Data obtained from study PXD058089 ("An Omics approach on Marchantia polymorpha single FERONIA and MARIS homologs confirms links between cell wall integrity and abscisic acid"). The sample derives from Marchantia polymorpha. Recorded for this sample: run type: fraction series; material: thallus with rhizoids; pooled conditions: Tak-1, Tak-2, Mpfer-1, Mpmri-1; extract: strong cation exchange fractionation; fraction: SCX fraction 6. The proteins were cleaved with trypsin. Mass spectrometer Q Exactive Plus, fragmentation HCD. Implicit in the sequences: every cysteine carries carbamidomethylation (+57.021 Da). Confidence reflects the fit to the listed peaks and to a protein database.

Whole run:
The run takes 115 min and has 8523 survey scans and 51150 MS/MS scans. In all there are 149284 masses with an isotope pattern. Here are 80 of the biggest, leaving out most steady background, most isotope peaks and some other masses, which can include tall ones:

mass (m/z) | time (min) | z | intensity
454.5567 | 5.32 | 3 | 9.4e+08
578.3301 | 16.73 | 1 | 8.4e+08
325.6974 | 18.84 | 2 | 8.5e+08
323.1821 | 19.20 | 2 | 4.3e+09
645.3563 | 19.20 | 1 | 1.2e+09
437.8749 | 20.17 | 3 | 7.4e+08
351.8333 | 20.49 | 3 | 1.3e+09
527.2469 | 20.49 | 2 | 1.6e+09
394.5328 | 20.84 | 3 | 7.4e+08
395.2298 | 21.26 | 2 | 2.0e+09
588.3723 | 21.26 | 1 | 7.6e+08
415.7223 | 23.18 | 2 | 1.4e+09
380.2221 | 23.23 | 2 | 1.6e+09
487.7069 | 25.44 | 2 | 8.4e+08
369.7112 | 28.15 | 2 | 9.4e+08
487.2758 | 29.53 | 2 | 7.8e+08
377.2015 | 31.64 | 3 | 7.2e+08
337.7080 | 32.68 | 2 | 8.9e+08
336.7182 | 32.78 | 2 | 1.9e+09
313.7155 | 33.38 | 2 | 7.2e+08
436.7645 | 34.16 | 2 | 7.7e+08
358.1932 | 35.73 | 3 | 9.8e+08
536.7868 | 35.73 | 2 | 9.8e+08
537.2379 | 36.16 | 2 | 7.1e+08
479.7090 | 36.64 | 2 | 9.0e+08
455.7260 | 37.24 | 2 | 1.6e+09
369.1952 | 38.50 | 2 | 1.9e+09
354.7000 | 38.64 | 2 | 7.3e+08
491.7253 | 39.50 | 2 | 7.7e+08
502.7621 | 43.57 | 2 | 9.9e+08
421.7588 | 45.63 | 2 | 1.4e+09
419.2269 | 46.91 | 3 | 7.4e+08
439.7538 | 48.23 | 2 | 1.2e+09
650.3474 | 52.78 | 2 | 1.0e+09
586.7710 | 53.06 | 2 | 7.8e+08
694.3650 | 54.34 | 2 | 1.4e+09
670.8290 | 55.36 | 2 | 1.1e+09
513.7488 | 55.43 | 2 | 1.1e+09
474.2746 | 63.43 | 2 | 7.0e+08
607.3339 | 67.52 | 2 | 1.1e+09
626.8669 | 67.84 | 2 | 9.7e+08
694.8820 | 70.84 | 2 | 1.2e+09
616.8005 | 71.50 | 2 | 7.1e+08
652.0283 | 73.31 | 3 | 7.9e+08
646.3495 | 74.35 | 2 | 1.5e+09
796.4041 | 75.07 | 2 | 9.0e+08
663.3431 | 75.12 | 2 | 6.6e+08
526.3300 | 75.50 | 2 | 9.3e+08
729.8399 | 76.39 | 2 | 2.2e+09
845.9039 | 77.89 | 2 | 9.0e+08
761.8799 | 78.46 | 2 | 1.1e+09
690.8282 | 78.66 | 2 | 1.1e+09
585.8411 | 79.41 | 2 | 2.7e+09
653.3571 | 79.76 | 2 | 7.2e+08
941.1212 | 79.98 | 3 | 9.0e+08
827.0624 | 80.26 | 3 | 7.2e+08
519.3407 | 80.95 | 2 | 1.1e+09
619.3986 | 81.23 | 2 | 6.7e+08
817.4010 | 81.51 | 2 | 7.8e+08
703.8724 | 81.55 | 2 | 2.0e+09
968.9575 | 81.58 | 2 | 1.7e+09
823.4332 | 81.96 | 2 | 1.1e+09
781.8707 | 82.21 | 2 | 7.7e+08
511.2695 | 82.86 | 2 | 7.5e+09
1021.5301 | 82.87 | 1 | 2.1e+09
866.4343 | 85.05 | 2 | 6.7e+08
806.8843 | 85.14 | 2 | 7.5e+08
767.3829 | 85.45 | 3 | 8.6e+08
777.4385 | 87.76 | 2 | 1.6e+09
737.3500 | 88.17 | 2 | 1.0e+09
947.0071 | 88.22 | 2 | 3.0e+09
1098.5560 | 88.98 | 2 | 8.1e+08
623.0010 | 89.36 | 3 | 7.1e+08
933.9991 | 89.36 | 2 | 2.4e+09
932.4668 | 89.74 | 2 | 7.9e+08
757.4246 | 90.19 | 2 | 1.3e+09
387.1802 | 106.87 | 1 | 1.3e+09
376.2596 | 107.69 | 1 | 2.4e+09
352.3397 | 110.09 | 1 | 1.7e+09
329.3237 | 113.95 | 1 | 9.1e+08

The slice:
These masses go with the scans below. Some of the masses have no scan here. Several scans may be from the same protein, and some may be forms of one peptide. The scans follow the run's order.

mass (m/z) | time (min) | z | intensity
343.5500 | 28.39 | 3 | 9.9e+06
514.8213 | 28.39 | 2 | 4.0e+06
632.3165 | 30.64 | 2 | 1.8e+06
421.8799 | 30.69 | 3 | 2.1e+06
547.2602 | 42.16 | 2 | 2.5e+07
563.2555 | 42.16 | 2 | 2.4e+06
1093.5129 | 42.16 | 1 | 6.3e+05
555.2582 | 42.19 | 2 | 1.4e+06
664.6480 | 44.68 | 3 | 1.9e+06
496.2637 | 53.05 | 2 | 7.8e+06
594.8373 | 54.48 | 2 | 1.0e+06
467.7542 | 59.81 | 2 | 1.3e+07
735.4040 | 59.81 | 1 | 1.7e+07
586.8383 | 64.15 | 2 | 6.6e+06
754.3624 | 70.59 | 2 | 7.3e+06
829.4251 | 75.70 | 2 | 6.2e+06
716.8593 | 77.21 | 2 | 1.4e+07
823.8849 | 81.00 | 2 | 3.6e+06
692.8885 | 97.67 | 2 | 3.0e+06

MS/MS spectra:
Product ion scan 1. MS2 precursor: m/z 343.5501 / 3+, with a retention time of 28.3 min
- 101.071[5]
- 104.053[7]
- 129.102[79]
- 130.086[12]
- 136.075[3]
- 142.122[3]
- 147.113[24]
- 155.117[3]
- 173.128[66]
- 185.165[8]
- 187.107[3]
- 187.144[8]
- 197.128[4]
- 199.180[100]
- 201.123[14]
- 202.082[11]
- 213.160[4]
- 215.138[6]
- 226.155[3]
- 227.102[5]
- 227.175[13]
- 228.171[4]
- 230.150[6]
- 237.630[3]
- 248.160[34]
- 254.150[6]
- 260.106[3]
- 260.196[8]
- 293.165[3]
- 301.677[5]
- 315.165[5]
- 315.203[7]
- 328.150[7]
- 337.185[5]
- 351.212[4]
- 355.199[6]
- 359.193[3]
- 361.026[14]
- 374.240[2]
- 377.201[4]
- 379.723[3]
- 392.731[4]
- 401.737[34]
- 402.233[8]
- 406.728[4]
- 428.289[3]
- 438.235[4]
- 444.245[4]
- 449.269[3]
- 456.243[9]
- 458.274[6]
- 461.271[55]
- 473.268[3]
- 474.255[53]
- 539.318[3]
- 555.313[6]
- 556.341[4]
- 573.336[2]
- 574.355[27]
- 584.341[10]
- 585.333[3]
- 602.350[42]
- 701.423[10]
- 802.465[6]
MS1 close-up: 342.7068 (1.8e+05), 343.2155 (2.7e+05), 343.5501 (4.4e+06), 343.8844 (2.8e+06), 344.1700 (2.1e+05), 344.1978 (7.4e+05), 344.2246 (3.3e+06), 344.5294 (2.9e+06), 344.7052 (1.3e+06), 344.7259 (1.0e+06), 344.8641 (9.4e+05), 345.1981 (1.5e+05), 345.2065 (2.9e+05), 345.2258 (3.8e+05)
Peak assignments: y1-H2O = 129.102 | y1-NH3 = 130.086 | y1 = 147.113 | internal TV-CO = 173.128 | internal IT-CO = 187.144 | internal IT-H2O = 197.128 | a2 = 199.180 | internal TV = 201.123 | internal IT = 215.138 | internal KP = 226.155 | internal PE = 227.102 | b2 = 227.175 | internal VK = 228.171 | y2-H2O = 230.150 | y4++ = 237.630 | y2 = 248.160 | y5-NH3++ = 293.165 | y5++ = 301.677 | internal PET = 328.150 | internal KPE-H2O = 337.185 | y6++ = 351.212 | internal KPE = 355.199 | y3-H2O = 359.193 | y3 = 377.201 | y7-H2O++ = 392.731 | y7++ = 401.737 | y8-H2O++ = 449.269 | y4-H2O = 456.243 | y8++ = 458.274 | y4 = 474.255 | y5-H2O = 584.341 | y5 = 602.350 | y6 = 701.423 | y7 = 802.465
Plausible peptides:
1. LITVKPETK [confident]
From: CBS domain-containing protein (AXG93_4751s1240, A0A176VE52)

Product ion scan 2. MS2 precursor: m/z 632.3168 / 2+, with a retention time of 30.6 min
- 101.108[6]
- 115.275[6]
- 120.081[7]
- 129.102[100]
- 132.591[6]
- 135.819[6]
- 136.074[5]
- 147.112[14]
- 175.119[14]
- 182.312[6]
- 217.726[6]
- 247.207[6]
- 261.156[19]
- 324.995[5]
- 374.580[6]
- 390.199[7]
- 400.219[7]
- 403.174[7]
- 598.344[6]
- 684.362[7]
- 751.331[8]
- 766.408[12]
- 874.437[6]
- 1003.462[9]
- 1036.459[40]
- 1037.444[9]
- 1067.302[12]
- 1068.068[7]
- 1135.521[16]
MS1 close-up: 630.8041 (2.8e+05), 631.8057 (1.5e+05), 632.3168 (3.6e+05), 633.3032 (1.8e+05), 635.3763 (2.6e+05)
Peak assignments: a1 = 101.108 | y1-H2O = 129.102 | y1 = 147.112 | y2 = 261.156 | y3 = 390.199 | b4 = 400.219 | y6 = 751.331 | b8 = 874.437 | b9 = 1003.462 | y9 = 1036.459 | y10 = 1135.521
Plausible peptides:
1. KVGDIMTEENK [confident]
From: CBS domain-containing protein (AXG93_4751s1240, A0A176VE52)

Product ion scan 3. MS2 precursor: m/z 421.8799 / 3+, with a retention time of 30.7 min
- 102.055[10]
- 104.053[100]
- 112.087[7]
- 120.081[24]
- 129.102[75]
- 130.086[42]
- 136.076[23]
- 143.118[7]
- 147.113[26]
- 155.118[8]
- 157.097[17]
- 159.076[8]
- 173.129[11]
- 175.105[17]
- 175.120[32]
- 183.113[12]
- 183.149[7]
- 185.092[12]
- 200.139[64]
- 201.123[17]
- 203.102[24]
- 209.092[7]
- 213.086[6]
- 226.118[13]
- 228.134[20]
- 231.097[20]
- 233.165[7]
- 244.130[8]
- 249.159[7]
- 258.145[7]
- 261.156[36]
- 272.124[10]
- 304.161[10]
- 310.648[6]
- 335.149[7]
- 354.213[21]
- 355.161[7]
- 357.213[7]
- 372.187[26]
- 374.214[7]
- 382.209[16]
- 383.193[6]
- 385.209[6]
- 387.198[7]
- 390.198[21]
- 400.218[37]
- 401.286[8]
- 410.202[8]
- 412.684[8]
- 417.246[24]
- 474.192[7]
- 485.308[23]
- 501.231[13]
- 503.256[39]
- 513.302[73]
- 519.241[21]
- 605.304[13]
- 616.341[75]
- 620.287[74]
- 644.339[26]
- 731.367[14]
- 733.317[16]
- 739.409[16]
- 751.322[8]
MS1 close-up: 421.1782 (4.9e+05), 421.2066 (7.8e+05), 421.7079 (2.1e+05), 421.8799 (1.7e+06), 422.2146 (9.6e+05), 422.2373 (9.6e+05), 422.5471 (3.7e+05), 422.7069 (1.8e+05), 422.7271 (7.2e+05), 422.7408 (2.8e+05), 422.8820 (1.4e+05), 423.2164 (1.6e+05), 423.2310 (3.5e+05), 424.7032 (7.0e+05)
The same neutral mass as scan 2, at another charge and at about the same time. The peaks in common include that scan's b4, y1, y2, y3 and y6.
Peak assignments: E immonium = 102.055 | M immonium = 104.053 | y1-H2O = 129.102 | y1-NH3 = 130.086 | y1 = 147.113 | internal VG = 157.097 | internal TE-CO = 203.102 | internal TE-H2O = 213.086 | internal TE = 231.097 | y2-NH3 = 244.130 | y2 = 261.156 | internal VGD = 272.124 | y5++ = 310.648 | y3-H2O = 372.187 | b4-H2O = 382.209 | b4-NH3 = 383.193 | internal VGDI = 385.209 | y3 = 390.198 | b4 = 400.218 | a5 = 485.308 | y4-H2O = 501.231 | b5 = 513.302 | y4 = 519.241 | y5 = 620.287 | b6 = 644.339 | y6-H2O = 733.317 | y6 = 751.322
Plausible peptides:
1. KVGDIMTEENK [confident]
From: CBS domain-containing protein (AXG93_4751s1240, A0A176VE52)

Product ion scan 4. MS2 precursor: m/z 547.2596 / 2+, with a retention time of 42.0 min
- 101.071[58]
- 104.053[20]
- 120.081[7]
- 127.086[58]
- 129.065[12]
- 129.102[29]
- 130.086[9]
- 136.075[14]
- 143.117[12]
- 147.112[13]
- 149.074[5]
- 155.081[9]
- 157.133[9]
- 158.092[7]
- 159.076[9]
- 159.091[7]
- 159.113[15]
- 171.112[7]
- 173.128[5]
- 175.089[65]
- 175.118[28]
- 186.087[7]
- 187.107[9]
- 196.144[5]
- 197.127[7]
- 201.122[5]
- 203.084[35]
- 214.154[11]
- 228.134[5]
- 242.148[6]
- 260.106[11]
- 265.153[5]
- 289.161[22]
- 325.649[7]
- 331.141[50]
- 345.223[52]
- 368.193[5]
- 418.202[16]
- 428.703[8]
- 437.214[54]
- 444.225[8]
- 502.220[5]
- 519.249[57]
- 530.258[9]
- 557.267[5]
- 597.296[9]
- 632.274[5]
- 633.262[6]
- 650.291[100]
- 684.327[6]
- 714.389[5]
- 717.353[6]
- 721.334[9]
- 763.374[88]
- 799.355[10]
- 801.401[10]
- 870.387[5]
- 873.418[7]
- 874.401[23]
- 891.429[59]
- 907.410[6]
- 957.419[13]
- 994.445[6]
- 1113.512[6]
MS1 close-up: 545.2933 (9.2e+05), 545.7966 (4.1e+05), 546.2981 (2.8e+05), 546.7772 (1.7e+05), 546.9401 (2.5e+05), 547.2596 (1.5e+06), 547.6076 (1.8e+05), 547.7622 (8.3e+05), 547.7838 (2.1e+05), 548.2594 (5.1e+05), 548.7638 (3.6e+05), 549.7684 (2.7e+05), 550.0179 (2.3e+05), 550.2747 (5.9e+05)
Peak assignments: Q immonium = 101.071 | M immonium = 104.053 | y1-NH3 = 158.092 | a2 = 175.089 | y1 = 175.118 | b2 = 203.084 | internal QL-CO = 214.154 | internal QL = 242.148 | internal MQ = 260.106 | y2 = 289.161 | y5++ = 325.649 | b3 = 331.141 | y3 = 418.202 | y7-H2O++ = 437.214 | b4 = 444.225 | y4-NH3 = 502.220 | y4 = 519.249 | y5-H2O = 632.274 | y5-NH3 = 633.262 | y5 = 650.291 | y6 = 763.374 | y7-H2O = 873.418 | y7-NH3 = 874.401 | y7 = 891.429
Plausible peptides:
1. AMQLMTENR [confident]
From: CBS domain-containing protein (AXG93_4751s1240, A0A176VE52)
Likely also present: AGANVIGVSADSPESHK (3+), giving b2 = 129.065 | y1 = 147.112 | y5 = 597.296 | y6 = 684.327 | y7 = 799.355 | y8 = 870.387 | y9 = 957.419 | y11 = 1113.512

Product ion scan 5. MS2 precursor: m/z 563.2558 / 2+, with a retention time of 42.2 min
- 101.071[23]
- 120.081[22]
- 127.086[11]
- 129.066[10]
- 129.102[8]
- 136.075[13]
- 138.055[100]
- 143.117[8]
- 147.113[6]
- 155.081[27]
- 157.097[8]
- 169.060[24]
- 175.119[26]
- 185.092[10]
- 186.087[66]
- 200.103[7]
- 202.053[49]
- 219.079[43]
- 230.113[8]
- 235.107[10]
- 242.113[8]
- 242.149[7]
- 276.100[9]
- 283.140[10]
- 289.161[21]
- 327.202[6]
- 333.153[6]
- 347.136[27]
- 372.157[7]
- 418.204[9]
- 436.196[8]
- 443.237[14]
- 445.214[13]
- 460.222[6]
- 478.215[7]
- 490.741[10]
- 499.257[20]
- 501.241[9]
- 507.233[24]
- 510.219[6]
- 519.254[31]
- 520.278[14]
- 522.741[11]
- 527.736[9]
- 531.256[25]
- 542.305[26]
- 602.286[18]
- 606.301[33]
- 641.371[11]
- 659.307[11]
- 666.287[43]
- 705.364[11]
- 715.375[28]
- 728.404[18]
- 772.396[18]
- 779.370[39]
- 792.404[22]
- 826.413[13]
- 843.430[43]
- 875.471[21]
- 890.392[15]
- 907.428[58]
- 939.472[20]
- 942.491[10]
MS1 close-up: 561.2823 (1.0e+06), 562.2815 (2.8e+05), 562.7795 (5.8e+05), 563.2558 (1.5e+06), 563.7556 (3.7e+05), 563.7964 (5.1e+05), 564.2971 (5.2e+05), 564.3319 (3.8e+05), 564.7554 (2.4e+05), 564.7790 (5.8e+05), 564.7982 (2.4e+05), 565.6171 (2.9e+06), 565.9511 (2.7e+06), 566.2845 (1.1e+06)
Compared with scan 4, the neutral mass is about 31.99 Da heavier. Recurring here: that scan's y1, y2, y3 and y4.
Peak assignments: Q immonium = 101.071 | b2-CH4SO = 155.081 | y1 = 175.119 | b2 = 219.079 | b3-CH4SO = 283.140 | y2 = 289.161 | b3 = 347.136 | y3 = 418.204 | y7-H2O++ = 445.214 | b4 = 460.222 | y4-H2O = 501.241 | y4 = 519.254 | y8++ = 527.736 | p-CH4SO++ = 531.256 | y5-CH4SO = 602.286 | y5 = 666.287 | y6-CH4SO = 715.375 | y6 = 779.370 | y7-CH4SO = 843.430 | y7 = 907.428
Plausible peptides:
1. AM[Oxidation]QLM[Oxidation]TENR [confident]
From: CBS domain-containing protein (AXG93_4751s1240, A0A176VE52)
Likely also present: GQFSVVANM[Oxidation]R (2+), giving b2 = 186.087 | b3 = 333.153 | y3 = 436.196 | y4 = 507.233 | y5 = 606.301 | y7 = 792.404 | y8 = 939.472

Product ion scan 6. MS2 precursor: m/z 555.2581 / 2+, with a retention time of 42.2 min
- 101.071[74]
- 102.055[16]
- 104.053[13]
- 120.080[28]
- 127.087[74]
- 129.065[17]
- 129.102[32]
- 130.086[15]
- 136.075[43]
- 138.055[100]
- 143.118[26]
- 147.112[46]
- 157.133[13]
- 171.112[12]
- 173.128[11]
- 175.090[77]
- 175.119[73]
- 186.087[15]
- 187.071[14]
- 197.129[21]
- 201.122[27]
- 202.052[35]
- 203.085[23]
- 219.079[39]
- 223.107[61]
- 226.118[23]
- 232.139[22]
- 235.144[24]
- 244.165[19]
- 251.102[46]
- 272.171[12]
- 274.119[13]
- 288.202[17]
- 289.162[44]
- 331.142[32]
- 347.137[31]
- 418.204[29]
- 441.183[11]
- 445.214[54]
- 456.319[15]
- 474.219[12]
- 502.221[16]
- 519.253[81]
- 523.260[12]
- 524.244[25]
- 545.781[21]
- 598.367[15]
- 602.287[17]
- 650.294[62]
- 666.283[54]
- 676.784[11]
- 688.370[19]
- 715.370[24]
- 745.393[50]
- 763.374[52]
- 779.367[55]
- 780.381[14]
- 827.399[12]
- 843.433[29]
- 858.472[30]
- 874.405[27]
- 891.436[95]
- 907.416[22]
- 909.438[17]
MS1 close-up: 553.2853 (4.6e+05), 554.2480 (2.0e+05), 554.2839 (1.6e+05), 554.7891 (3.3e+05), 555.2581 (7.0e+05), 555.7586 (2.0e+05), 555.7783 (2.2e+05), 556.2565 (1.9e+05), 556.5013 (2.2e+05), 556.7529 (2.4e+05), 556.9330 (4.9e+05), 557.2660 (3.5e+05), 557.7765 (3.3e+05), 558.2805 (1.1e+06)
Compared with scan 5, this peptide measures about 16.00 Da lighter. Shared peaks include that scan's b2, b3, y1, y2, y3 and y4. Moved by the same mass: that scan's y5 to 650.294, y6 to 763.374, y7 to 891.436.
Peak assignments: Q immonium = 101.071 | E immonium = 102.055 | M immonium = 104.053 | y1 = 175.119 | b2 = 219.079 | y2 = 289.162 | b3 = 347.137 | y3 = 418.204 | y4-NH3 = 502.221 | y4 = 519.253 | p-CH4SO++ = 523.260 | y5 = 650.294 | y6 = 763.374 | y7-NH3 = 874.405 | y7 = 891.436
Plausible peptides:
1. AM[Oxidation]QLMTENR [confident]
From: CBS domain-containing protein (AXG93_4751s1240, A0A176VE52)

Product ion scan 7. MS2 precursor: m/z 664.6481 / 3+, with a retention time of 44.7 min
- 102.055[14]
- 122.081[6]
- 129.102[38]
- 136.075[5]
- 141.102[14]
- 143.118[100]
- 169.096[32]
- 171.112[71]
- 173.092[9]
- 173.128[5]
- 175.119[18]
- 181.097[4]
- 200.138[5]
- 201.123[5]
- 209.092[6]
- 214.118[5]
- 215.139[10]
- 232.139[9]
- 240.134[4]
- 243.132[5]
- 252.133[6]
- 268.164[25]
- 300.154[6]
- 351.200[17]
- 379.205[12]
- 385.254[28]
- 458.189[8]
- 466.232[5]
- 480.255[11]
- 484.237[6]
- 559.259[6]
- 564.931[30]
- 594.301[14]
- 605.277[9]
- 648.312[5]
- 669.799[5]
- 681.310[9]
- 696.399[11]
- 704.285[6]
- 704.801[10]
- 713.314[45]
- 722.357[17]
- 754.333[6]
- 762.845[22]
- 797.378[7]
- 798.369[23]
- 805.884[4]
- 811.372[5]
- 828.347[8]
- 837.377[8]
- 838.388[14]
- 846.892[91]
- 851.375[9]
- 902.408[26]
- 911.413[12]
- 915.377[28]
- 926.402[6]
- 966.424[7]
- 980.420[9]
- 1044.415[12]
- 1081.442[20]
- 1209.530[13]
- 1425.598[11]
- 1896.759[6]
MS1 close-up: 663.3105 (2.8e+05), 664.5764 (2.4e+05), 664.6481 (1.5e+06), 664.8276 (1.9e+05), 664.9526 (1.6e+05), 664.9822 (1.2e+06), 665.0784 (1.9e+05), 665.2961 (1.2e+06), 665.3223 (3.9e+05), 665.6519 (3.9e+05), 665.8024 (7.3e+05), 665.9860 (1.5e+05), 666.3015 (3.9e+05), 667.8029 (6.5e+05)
Peak assignments: E immonium = 102.055 | internal PA-CO = 141.102 | a2 = 143.118 | internal PA = 169.096 | b2 = 171.112 | y1 = 175.119 | y2 = 232.139 | internal PAV = 268.164 | b3 = 300.154 | y3 = 379.205 | y4 = 480.255 | internal PAVSE = 484.237 | y15+++ = 564.931 | y5 = 594.301 | y10++ = 605.277 | y11++ = 669.799 | y12-NH3++ = 704.801 | y12++ = 713.314 | y6 = 722.357 | y13-NH3++ = 754.333 | y13++ = 762.845 | y14++ = 798.369 | y7 = 837.377 | y15-NH3++ = 838.388 | y15++ = 846.892 | y16-H2O++ = 902.408 | y16++ = 911.413 | y8 = 966.424 | y9 = 1081.442 | y10 = 1209.530 | y12 = 1425.598
Plausible peptides:
1. AVEPAVSEKDEDQNTFGR [confident]
From: RRM domain-containing protein (AXG93_412s1230, A0A176VMV3)

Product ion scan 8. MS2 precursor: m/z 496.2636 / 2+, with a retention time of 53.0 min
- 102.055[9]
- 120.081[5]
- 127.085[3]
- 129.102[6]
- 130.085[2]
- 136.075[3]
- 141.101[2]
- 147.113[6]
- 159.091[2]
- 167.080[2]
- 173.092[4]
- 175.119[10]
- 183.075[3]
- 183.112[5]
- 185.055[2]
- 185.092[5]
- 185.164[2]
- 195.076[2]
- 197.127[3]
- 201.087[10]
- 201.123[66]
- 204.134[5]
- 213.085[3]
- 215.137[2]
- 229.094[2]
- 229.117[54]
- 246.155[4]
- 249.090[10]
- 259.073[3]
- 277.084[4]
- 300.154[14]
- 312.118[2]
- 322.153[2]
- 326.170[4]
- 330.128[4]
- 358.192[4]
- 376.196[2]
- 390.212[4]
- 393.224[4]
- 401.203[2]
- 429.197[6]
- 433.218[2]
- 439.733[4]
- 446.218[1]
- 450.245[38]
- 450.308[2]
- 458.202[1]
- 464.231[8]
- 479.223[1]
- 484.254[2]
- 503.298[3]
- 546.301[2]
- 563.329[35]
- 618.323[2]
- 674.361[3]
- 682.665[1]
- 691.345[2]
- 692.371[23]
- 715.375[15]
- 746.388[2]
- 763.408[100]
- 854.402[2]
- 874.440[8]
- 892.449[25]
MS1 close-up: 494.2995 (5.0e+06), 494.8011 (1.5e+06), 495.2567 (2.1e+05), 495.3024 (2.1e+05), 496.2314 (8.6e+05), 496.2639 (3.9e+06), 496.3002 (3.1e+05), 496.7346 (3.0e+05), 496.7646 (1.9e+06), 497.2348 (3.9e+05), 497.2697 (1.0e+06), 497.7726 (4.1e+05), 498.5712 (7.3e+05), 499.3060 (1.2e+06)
Peak assignments: E immonium = 102.055 | F immonium = 120.081 | internal EA-CO = 173.092 | y1 = 175.119 | internal EA-H2O = 183.075 | internal EA = 201.087 | a2 = 201.123 | b2 = 229.117 | y2 = 246.155 | b3 = 300.154 | internal EAE-H2O = 312.118 | internal EAE = 330.128 | y3-NH3 = 376.196 | y3 = 393.224 | a4 = 401.203 | b4 = 429.197 | y4-NH3 = 433.218 | y4 = 450.245 | y5-NH3 = 546.301 | y5 = 563.329 | y6-H2O = 674.361 | y6 = 692.371 | y7-NH3 = 746.388 | y7 = 763.408 | y8-H2O = 874.440 | y8 = 892.449
Plausible peptides:
1. VEAEIGFAR [confident]
From: BTB domain-containing protein (AXG93_903s1160, A0A176W107)

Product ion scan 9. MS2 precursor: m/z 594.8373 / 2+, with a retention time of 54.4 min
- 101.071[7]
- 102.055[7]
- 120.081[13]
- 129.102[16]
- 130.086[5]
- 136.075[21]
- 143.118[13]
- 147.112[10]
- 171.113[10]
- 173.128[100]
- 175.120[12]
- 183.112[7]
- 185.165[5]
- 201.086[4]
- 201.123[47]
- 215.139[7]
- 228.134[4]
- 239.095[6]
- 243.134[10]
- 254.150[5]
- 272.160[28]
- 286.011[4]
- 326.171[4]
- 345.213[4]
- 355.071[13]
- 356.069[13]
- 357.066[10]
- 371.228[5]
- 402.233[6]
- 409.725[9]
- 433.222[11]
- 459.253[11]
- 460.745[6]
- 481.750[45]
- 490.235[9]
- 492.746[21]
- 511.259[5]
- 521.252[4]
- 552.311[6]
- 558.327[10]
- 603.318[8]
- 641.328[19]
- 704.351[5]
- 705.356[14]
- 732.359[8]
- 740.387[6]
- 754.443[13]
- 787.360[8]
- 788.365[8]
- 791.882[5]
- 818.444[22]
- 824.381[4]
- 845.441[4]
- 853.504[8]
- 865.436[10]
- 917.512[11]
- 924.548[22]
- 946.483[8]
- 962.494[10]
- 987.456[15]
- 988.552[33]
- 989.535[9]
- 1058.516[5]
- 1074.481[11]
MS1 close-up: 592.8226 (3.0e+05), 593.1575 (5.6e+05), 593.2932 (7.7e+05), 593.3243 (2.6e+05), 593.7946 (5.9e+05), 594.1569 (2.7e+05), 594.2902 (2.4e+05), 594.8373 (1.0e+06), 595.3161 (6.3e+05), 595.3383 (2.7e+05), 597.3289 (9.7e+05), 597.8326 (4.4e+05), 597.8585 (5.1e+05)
Peak assignments: y1-H2O = 129.102 | y1-NH3 = 130.086 | internal VA-CO = 143.118 | y1 = 147.112 | internal VA = 171.113 | a2 = 173.128 | b2-H2O = 183.112 | b2 = 201.123 | b3-H2O = 254.150 | b3 = 272.160 | y3 = 345.213 | b4 = 371.228 | y4 = 402.233 | y8++ = 409.725 | y5 = 459.253 | y6 = 558.327 | y7 = 705.356 | y8-CH4SO = 754.443 | y8 = 818.444 | y9 = 917.512 | y10-CH4SO = 924.548 | y10 = 988.552
Plausible peptides:
1. TVAVIM[Oxidation]VGGPTK [confident]
From: Nucleotidyl transferase domain-containing protein (Mp_6g00070, A0AAF6BLX8)

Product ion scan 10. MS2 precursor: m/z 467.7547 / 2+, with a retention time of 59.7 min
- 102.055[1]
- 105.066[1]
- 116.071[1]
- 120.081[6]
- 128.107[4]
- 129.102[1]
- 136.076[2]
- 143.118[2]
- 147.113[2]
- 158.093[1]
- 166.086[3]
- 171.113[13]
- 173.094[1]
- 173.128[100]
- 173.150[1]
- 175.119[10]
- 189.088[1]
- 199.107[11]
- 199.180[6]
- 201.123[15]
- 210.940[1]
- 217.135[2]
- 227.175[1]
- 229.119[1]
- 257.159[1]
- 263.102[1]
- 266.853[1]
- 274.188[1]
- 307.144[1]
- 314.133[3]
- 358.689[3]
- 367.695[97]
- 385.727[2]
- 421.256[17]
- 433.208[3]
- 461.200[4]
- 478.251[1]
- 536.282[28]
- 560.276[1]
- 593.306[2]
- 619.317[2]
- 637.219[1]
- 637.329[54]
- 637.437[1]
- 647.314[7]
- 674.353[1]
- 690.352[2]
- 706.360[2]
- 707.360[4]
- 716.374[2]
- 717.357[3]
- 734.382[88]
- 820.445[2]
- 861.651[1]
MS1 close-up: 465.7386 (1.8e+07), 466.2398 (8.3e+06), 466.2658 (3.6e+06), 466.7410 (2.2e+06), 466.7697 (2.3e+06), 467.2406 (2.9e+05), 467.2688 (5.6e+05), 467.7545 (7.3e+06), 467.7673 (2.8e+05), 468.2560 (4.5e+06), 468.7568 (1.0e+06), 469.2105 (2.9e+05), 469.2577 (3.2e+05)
Peak assignments: F immonium = 120.081 | y1-NH3 = 158.093 | internal PT-CO = 171.113 | a2 = 173.128 | y1 = 175.119 | internal PT = 199.107 | b2 = 201.123 | y2-NH3 = 257.159 | internal DF = 263.102 | y2 = 274.188 | internal PTD = 314.133 | y6-H2O++ = 358.689 | y6++ = 367.695 | y3 = 421.256 | internal PTDF = 461.200 | y4 = 536.282 | y5-H2O = 619.317 | y5 = 637.329 | y6-H2O = 716.374 | y6-NH3 = 717.357 | y6 = 734.382
Plausible peptides:
1. SIPTDFVR [confident]
From: Nucleotidyl transferase domain-containing protein (Mp_6g00070, A0AAF6BLX8)

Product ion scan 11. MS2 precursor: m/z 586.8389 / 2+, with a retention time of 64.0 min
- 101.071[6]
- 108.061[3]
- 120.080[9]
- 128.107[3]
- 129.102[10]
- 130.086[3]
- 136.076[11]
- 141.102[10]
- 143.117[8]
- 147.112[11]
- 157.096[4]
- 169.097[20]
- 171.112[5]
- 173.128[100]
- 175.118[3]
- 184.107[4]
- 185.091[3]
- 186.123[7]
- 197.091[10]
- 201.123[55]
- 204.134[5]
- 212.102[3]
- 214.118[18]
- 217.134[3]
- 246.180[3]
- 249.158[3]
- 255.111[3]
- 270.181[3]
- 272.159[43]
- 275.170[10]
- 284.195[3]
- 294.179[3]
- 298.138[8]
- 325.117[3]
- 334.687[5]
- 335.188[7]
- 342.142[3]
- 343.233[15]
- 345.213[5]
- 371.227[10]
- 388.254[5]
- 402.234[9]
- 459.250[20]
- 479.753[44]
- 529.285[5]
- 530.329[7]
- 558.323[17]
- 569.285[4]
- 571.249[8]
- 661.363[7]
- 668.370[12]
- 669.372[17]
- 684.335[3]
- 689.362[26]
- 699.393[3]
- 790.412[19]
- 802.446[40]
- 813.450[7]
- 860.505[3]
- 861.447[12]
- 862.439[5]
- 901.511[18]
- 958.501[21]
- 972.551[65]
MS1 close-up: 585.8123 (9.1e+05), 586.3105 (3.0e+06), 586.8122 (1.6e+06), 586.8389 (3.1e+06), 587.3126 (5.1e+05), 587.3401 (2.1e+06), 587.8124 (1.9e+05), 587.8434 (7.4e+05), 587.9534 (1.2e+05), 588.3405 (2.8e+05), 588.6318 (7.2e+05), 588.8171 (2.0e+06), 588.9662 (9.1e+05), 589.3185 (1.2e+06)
Relative to scan 9, this peptide measures about 16.00 Da lighter. Shared peaks include scan 9's b2, b3, b4, y1, y3, y4, y5 and y6. Moved by the same mass: that scan's y7 to 689.362, y8 to 802.446, y9 to 901.511, y10 to 972.551.
Peak assignments: y1-H2O = 129.102 | y1-NH3 = 130.086 | internal VA-CO = 143.117 | y1 = 147.112 | internal VG = 157.096 | internal VA = 171.112 | a2 = 173.128 | b2 = 201.123 | internal GGP = 212.102 | internal VAV = 270.181 | b3 = 272.159 | internal AVI = 284.195 | a4 = 343.233 | y3 = 345.213 | b4 = 371.227 | y4 = 402.234 | y5 = 459.250 | y6 = 558.323 | y7 = 689.362 | y8 = 802.446 | y9 = 901.511 | y10 = 972.551
Plausible peptides:
1. TVAVIMVGGPTK [confident]
From: Nucleotidyl transferase domain-containing protein (Mp_6g00070, A0AAF6BLX8)
Likely also present: VNPAEMAAIAGK (2+), giving y2 = 204.134 | b2 = 214.118 | y3 = 275.170 | y4 = 388.254 | y6 = 530.329 | y7 = 661.363 | y8 = 790.412 | y9 = 861.447 | y10 = 958.501

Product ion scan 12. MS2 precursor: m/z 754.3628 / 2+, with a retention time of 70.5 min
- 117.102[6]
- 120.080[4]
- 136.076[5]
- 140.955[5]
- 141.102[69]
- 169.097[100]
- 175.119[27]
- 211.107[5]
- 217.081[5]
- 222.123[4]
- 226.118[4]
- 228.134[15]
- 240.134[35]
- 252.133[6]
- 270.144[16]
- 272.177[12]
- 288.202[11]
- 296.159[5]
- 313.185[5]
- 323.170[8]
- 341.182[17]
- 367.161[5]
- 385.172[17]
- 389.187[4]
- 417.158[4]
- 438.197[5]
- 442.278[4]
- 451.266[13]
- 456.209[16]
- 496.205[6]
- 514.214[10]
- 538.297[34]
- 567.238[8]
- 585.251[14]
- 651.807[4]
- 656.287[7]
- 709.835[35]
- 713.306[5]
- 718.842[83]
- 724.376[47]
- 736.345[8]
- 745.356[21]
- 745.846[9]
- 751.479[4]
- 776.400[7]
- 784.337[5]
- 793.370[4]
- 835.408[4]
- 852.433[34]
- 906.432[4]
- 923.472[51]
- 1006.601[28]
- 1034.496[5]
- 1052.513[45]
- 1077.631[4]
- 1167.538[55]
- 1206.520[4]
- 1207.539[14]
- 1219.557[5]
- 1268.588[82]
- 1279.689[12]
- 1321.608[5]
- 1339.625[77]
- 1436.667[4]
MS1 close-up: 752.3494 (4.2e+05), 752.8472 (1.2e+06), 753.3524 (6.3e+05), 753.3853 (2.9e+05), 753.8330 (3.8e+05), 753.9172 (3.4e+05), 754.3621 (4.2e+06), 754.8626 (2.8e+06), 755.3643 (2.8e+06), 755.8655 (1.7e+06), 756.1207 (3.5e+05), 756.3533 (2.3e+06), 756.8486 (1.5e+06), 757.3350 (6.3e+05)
Peak assignments: Y immonium = 136.076 | a2 = 141.102 | b2 = 169.097 | y1 = 175.119 | internal TD = 217.081 | b3-H2O = 222.123 | b3 = 240.134 | internal PAT-H2O = 252.133 | internal PAT = 270.144 | y2 = 288.202 | a4 = 313.185 | b4-H2O = 323.170 | b4 = 341.182 | internal PATD = 385.172 | internal ATDE = 417.158 | b5-H2O = 438.197 | y3 = 451.266 | b5 = 456.209 | internal PATDE = 514.214 | y4 = 538.297 | b6-H2O = 567.238 | b6 = 585.251 | b7 = 656.287 | y12-H2O++ = 709.835 | y12++ = 718.842 | y5 = 724.376 | p-H2O++ = 745.356 | p-NH3++ = 745.846 | y6-NH3 = 835.408 | y6 = 852.433 | y7 = 923.472 | y8-H2O = 1034.496 | y8 = 1052.513 | y9 = 1167.538 | y10 = 1268.588 | y11-H2O = 1321.608 | y11 = 1339.625 | y12 = 1436.667
Plausible peptides:
1. APATDEAQWSYLR [confident]
From: BTB domain-containing protein (AXG93_903s1160, A0A176W107)

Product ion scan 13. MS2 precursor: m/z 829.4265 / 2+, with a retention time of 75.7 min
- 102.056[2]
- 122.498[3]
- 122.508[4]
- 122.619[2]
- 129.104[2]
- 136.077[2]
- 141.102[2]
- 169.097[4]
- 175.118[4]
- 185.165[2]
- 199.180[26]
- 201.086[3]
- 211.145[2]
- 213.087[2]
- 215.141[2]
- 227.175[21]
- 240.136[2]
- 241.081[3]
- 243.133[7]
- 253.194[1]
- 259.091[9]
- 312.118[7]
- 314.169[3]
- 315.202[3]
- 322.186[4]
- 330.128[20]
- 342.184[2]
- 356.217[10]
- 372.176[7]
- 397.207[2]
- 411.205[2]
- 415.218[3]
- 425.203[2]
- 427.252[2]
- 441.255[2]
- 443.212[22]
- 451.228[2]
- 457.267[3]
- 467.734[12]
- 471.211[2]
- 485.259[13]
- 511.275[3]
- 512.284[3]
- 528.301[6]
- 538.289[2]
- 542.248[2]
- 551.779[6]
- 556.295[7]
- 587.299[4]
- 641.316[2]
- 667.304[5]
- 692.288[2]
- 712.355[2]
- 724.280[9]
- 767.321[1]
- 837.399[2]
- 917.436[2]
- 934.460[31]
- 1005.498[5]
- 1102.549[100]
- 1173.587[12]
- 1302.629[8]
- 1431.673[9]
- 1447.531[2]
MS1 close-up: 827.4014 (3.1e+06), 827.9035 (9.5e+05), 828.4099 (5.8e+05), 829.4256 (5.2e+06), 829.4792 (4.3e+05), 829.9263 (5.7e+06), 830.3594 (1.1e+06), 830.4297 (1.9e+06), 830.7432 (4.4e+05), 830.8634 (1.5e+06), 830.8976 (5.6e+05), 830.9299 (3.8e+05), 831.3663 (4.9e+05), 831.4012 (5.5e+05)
Peak assignments: internal AP-CO = 141.102 | internal AP = 169.097 | y1 = 175.118 | a2 = 199.180 | internal EA = 201.086 | b2 = 227.175 | internal APA = 240.136 | internal EE-H2O = 241.081 | internal IE = 243.133 | internal EE = 259.091 | internal EEA-H2O = 312.118 | y2 = 322.186 | internal EEA = 330.128 | b3 = 356.217 | internal IEE = 372.176 | internal IEEA = 443.212 | y3 = 451.228 | a4 = 457.267 | y8++ = 467.734 | b4 = 485.259 | a5 = 528.301 | b5-H2O = 538.289 | y10++ = 551.779 | b5 = 556.295 | y11++ = 587.299 | y5 = 667.304 | y8-NH3 = 917.436 | y8 = 934.460 | y9 = 1005.498 | y10 = 1102.549 | y11 = 1173.587 | y12 = 1302.629 | y13 = 1431.673
Plausible peptides:
1. IIEEAPAPGISEEFR [confident]
From: Methylcrotonoyl-CoA carboxylase subunit alpha, mitochondrial (AXG93_3437s1140, A0A176W0T2)

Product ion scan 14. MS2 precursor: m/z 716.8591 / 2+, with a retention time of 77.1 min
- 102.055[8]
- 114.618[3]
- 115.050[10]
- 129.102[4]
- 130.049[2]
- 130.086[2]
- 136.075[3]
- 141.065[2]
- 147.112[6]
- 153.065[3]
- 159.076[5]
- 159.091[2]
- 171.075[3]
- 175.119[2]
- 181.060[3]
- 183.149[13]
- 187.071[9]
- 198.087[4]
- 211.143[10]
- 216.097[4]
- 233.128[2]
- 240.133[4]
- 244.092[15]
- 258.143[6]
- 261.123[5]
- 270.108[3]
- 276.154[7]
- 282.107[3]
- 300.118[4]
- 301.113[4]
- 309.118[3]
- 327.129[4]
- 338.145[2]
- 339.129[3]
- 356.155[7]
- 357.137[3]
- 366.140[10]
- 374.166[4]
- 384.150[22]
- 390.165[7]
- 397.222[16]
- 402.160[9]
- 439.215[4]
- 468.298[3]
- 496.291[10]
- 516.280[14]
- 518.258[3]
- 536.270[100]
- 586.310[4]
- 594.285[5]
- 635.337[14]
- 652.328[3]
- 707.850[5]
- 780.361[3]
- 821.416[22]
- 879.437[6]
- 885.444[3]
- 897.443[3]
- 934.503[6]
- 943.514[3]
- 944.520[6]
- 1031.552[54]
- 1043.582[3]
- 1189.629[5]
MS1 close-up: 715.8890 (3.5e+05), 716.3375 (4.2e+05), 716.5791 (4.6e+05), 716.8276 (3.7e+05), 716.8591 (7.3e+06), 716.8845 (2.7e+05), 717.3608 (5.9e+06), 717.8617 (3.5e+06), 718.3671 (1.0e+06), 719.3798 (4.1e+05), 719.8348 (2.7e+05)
Peak assignments: E immonium = 102.055 | b2 = 115.050 | y1-H2O = 129.102 | y1-NH3 = 130.086 | Y immonium = 136.075 | internal GT-H2O = 141.065 | y1 = 147.112 | internal GT = 159.076 | W immonium = 159.091 | internal PI-CO = 183.149 | internal GE = 187.071 | internal PI = 211.143 | a3 = 216.097 | internal PY-CO = 233.128 | b3 = 244.092 | y2-H2O = 258.143 | internal PY = 261.123 | y2 = 276.154 | b4 = 301.113 | a5 = 374.166 | b5-H2O = 384.150 | internal PYE = 390.165 | internal PIW = 397.222 | b5 = 402.160 | y3 = 439.215 | internal PIWV = 496.291 | y8++ = 516.280 | y4-H2O = 518.258 | y4 = 536.270 | y10-H2O++ = 586.310 | b7-H2O = 594.285 | y5 = 635.337 | p-H2O++ = 707.850 | b8-H2O = 780.361 | y6 = 821.416 | b9-H2O = 879.437 | b9 = 897.443 | y7 = 934.503 | y8 = 1031.552 | y10 = 1189.629
Plausible peptides:
1. GGEGTPIWVPYEK [confident]
From: BTB domain-containing protein (AXG93_903s1160, A0A176W107)

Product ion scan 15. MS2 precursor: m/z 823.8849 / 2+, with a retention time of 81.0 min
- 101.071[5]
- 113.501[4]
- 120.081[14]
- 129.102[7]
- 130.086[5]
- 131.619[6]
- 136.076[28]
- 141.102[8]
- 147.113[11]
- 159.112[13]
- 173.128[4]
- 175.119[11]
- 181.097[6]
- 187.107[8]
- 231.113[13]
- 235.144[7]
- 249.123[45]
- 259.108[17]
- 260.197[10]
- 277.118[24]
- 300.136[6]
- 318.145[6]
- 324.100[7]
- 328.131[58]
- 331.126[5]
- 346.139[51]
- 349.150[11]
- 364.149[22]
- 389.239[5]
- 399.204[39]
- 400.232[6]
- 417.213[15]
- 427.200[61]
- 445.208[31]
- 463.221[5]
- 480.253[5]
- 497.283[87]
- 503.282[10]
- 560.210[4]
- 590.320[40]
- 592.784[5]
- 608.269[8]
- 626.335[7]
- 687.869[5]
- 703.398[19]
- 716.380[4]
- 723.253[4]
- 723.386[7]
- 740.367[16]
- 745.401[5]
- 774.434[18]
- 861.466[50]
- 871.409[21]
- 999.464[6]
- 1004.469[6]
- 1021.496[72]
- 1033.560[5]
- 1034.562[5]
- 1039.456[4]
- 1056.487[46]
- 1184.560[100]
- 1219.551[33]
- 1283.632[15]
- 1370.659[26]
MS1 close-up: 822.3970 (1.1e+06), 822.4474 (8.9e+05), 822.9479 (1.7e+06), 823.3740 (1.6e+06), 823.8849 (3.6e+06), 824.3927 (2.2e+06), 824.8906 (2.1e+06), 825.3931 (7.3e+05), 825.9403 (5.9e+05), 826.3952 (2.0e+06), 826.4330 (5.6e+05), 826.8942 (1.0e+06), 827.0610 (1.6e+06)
Peak assignments: F immonium = 120.081 | y1-H2O = 129.102 | y1-NH3 = 130.086 | Y immonium = 136.076 | y1 = 147.113 | internal SV-CO = 159.112 | internal SV = 187.107 | a2 = 249.123 | b2-H2O = 259.108 | y2 = 260.197 | b2 = 277.118 | internal YC = 324.100 | internal SNE = 331.126 | b3-H2O = 346.139 | b3 = 364.149 | y3 = 389.239 | b4-H2O = 445.208 | b4 = 463.221 | y4 = 503.282 | y10++ = 592.784 | b5-H2O = 608.269 | y6 = 703.398 | y7 = 774.434 | y8 = 861.466 | y9-NH3 = 1004.469 | y9 = 1021.496 | b9-H2O = 1039.456 | y10 = 1184.560 | y11 = 1283.632 | y12 = 1370.659
Plausible peptides:
1. EFSVYCSAISNELK [probable]
From: Nucleotidyl transferase domain-containing protein (Mp_6g00070, A0AAF6BLX8)

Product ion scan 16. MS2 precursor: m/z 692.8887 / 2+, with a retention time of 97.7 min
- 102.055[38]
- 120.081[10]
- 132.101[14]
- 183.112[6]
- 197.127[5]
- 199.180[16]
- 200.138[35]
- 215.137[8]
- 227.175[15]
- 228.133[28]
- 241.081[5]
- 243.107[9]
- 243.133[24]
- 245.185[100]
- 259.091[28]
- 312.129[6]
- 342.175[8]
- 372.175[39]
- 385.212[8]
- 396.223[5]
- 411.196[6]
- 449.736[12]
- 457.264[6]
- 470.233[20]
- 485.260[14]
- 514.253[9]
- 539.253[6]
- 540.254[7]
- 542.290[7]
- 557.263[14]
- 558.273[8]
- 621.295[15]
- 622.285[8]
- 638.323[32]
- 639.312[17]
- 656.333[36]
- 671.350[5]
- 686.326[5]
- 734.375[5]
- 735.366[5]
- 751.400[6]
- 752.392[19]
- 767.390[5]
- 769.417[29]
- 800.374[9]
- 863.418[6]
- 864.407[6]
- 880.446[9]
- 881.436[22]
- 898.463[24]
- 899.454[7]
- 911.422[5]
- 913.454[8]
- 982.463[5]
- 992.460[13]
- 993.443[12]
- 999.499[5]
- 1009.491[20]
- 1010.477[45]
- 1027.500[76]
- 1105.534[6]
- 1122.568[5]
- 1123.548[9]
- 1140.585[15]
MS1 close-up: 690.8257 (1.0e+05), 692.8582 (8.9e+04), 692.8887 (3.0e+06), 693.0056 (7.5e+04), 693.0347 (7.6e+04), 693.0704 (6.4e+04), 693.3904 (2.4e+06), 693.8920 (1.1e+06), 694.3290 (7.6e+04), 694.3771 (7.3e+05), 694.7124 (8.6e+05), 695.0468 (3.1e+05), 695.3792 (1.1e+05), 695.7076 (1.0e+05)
Peak assignments: E immonium = 102.055 | y1 = 132.101 | a2 = 200.138 | internal LE-CO = 215.137 | y2-H2O = 227.175 | b2 = 228.133 | internal EE-H2O = 241.081 | internal NQ = 243.107 | internal LE = 243.133 | y2 = 245.185 | internal EE = 259.091 | b3 = 342.175 | internal LEE = 372.175 | b4 = 470.233 | internal LEEI = 485.260 | b5-H2O = 539.253 | b5 = 557.263 | b6-H2O = 638.323 | b6-NH3 = 639.312 | b6 = 656.333 | b7-H2O = 751.400 | b7-NH3 = 752.392 | b7 = 769.417 | b8-H2O = 880.446 | b8-NH3 = 881.436 | b8 = 898.463 | a9 = 999.499 | b9-H2O = 1009.491 | b9-NH3 = 1010.477 | b9 = 1027.500 | b10-H2O = 1122.568 | b10-NH3 = 1123.548 | b10 = 1140.585
Plausible peptides:
1. NLNQSVLEEIIL [confident]
From: Nucleotidyl transferase domain-containing protein (Mp_6g00070, A0AAF6BLX8)

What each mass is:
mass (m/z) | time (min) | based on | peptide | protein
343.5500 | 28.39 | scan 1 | LITVKPETK | CBS domain-containing protein (A0A176VE52)
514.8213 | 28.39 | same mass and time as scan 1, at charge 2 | LITVKPETK | CBS domain-containing protein (A0A176VE52)
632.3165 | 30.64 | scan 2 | KVGDIMTEENK | CBS domain-containing protein (A0A176VE52)
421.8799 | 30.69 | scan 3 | KVGDIMTEENK | CBS domain-containing protein (A0A176VE52)
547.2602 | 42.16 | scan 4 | AMQLMTENR | CBS domain-containing protein (A0A176VE52)
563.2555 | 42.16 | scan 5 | AM[Oxidation]QLM[Oxidation]TENR | CBS domain-containing protein (A0A176VE52)
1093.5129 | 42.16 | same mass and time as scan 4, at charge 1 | AMQLMTENR | CBS domain-containing protein (A0A176VE52)
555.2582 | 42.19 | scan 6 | AM[Oxidation]QLMTENR | CBS domain-containing protein (A0A176VE52)
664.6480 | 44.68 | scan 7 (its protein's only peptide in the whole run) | AVEPAVSEKDEDQNTFGR | RRM domain-containing protein (A0A176VMV3) (rests on one peptide)
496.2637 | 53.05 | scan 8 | VEAEIGFAR | BTB domain-containing protein (A0A176W107)
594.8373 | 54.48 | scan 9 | TVAVIM[Oxidation]VGGPTK | Nucleotidyl transferase domain-containing protein (A0AAF6BLX8)
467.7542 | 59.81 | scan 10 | SIPTDFVR | Nucleotidyl transferase domain-containing protein (A0AAF6BLX8)
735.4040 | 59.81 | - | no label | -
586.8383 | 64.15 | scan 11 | TVAVIMVGGPTK | Nucleotidyl transferase domain-containing protein (A0AAF6BLX8)
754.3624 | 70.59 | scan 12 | APATDEAQWSYLR | BTB domain-containing protein (A0A176W107)
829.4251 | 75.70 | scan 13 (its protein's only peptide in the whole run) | IIEEAPAPGISEEFR | Methylcrotonoyl-CoA carboxylase subunit alpha, mitochondrial (A0A176W0T2) (rests on one peptide)
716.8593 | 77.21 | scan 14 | GGEGTPIWVPYEK | BTB domain-containing protein (A0A176W107)
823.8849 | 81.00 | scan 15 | EFSVYCSAISNELK | Nucleotidyl transferase domain-containing protein (A0AAF6BLX8)
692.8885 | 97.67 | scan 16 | NLNQSVLEEIIL | Nucleotidyl transferase domain-containing protein (A0AAF6BLX8)

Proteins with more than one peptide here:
- Scans 1, 2, 3, 4, 5 and 6: 3 peptides of CBS domain-containing protein (AXG93_4751s1240, A0A176VE52). These scans cover residues 123-142 and 146-154 of its 198 residues.
- Scans 8, 12 and 14: 3 peptides of BTB domain-containing protein (AXG93_903s1160, A0A176W107). These scans cover residues 250-262, 348-356 and 427-439 of its 523 residues.
- Scans 9, 10, 11, 15 and 16: 4 peptides of Nucleotidyl transferase domain-containing protein (Mp_6g00070, A0AAF6BLX8). These scans cover residues 10-21, 71-84, 229-236 and 401-412 of its 412 residues.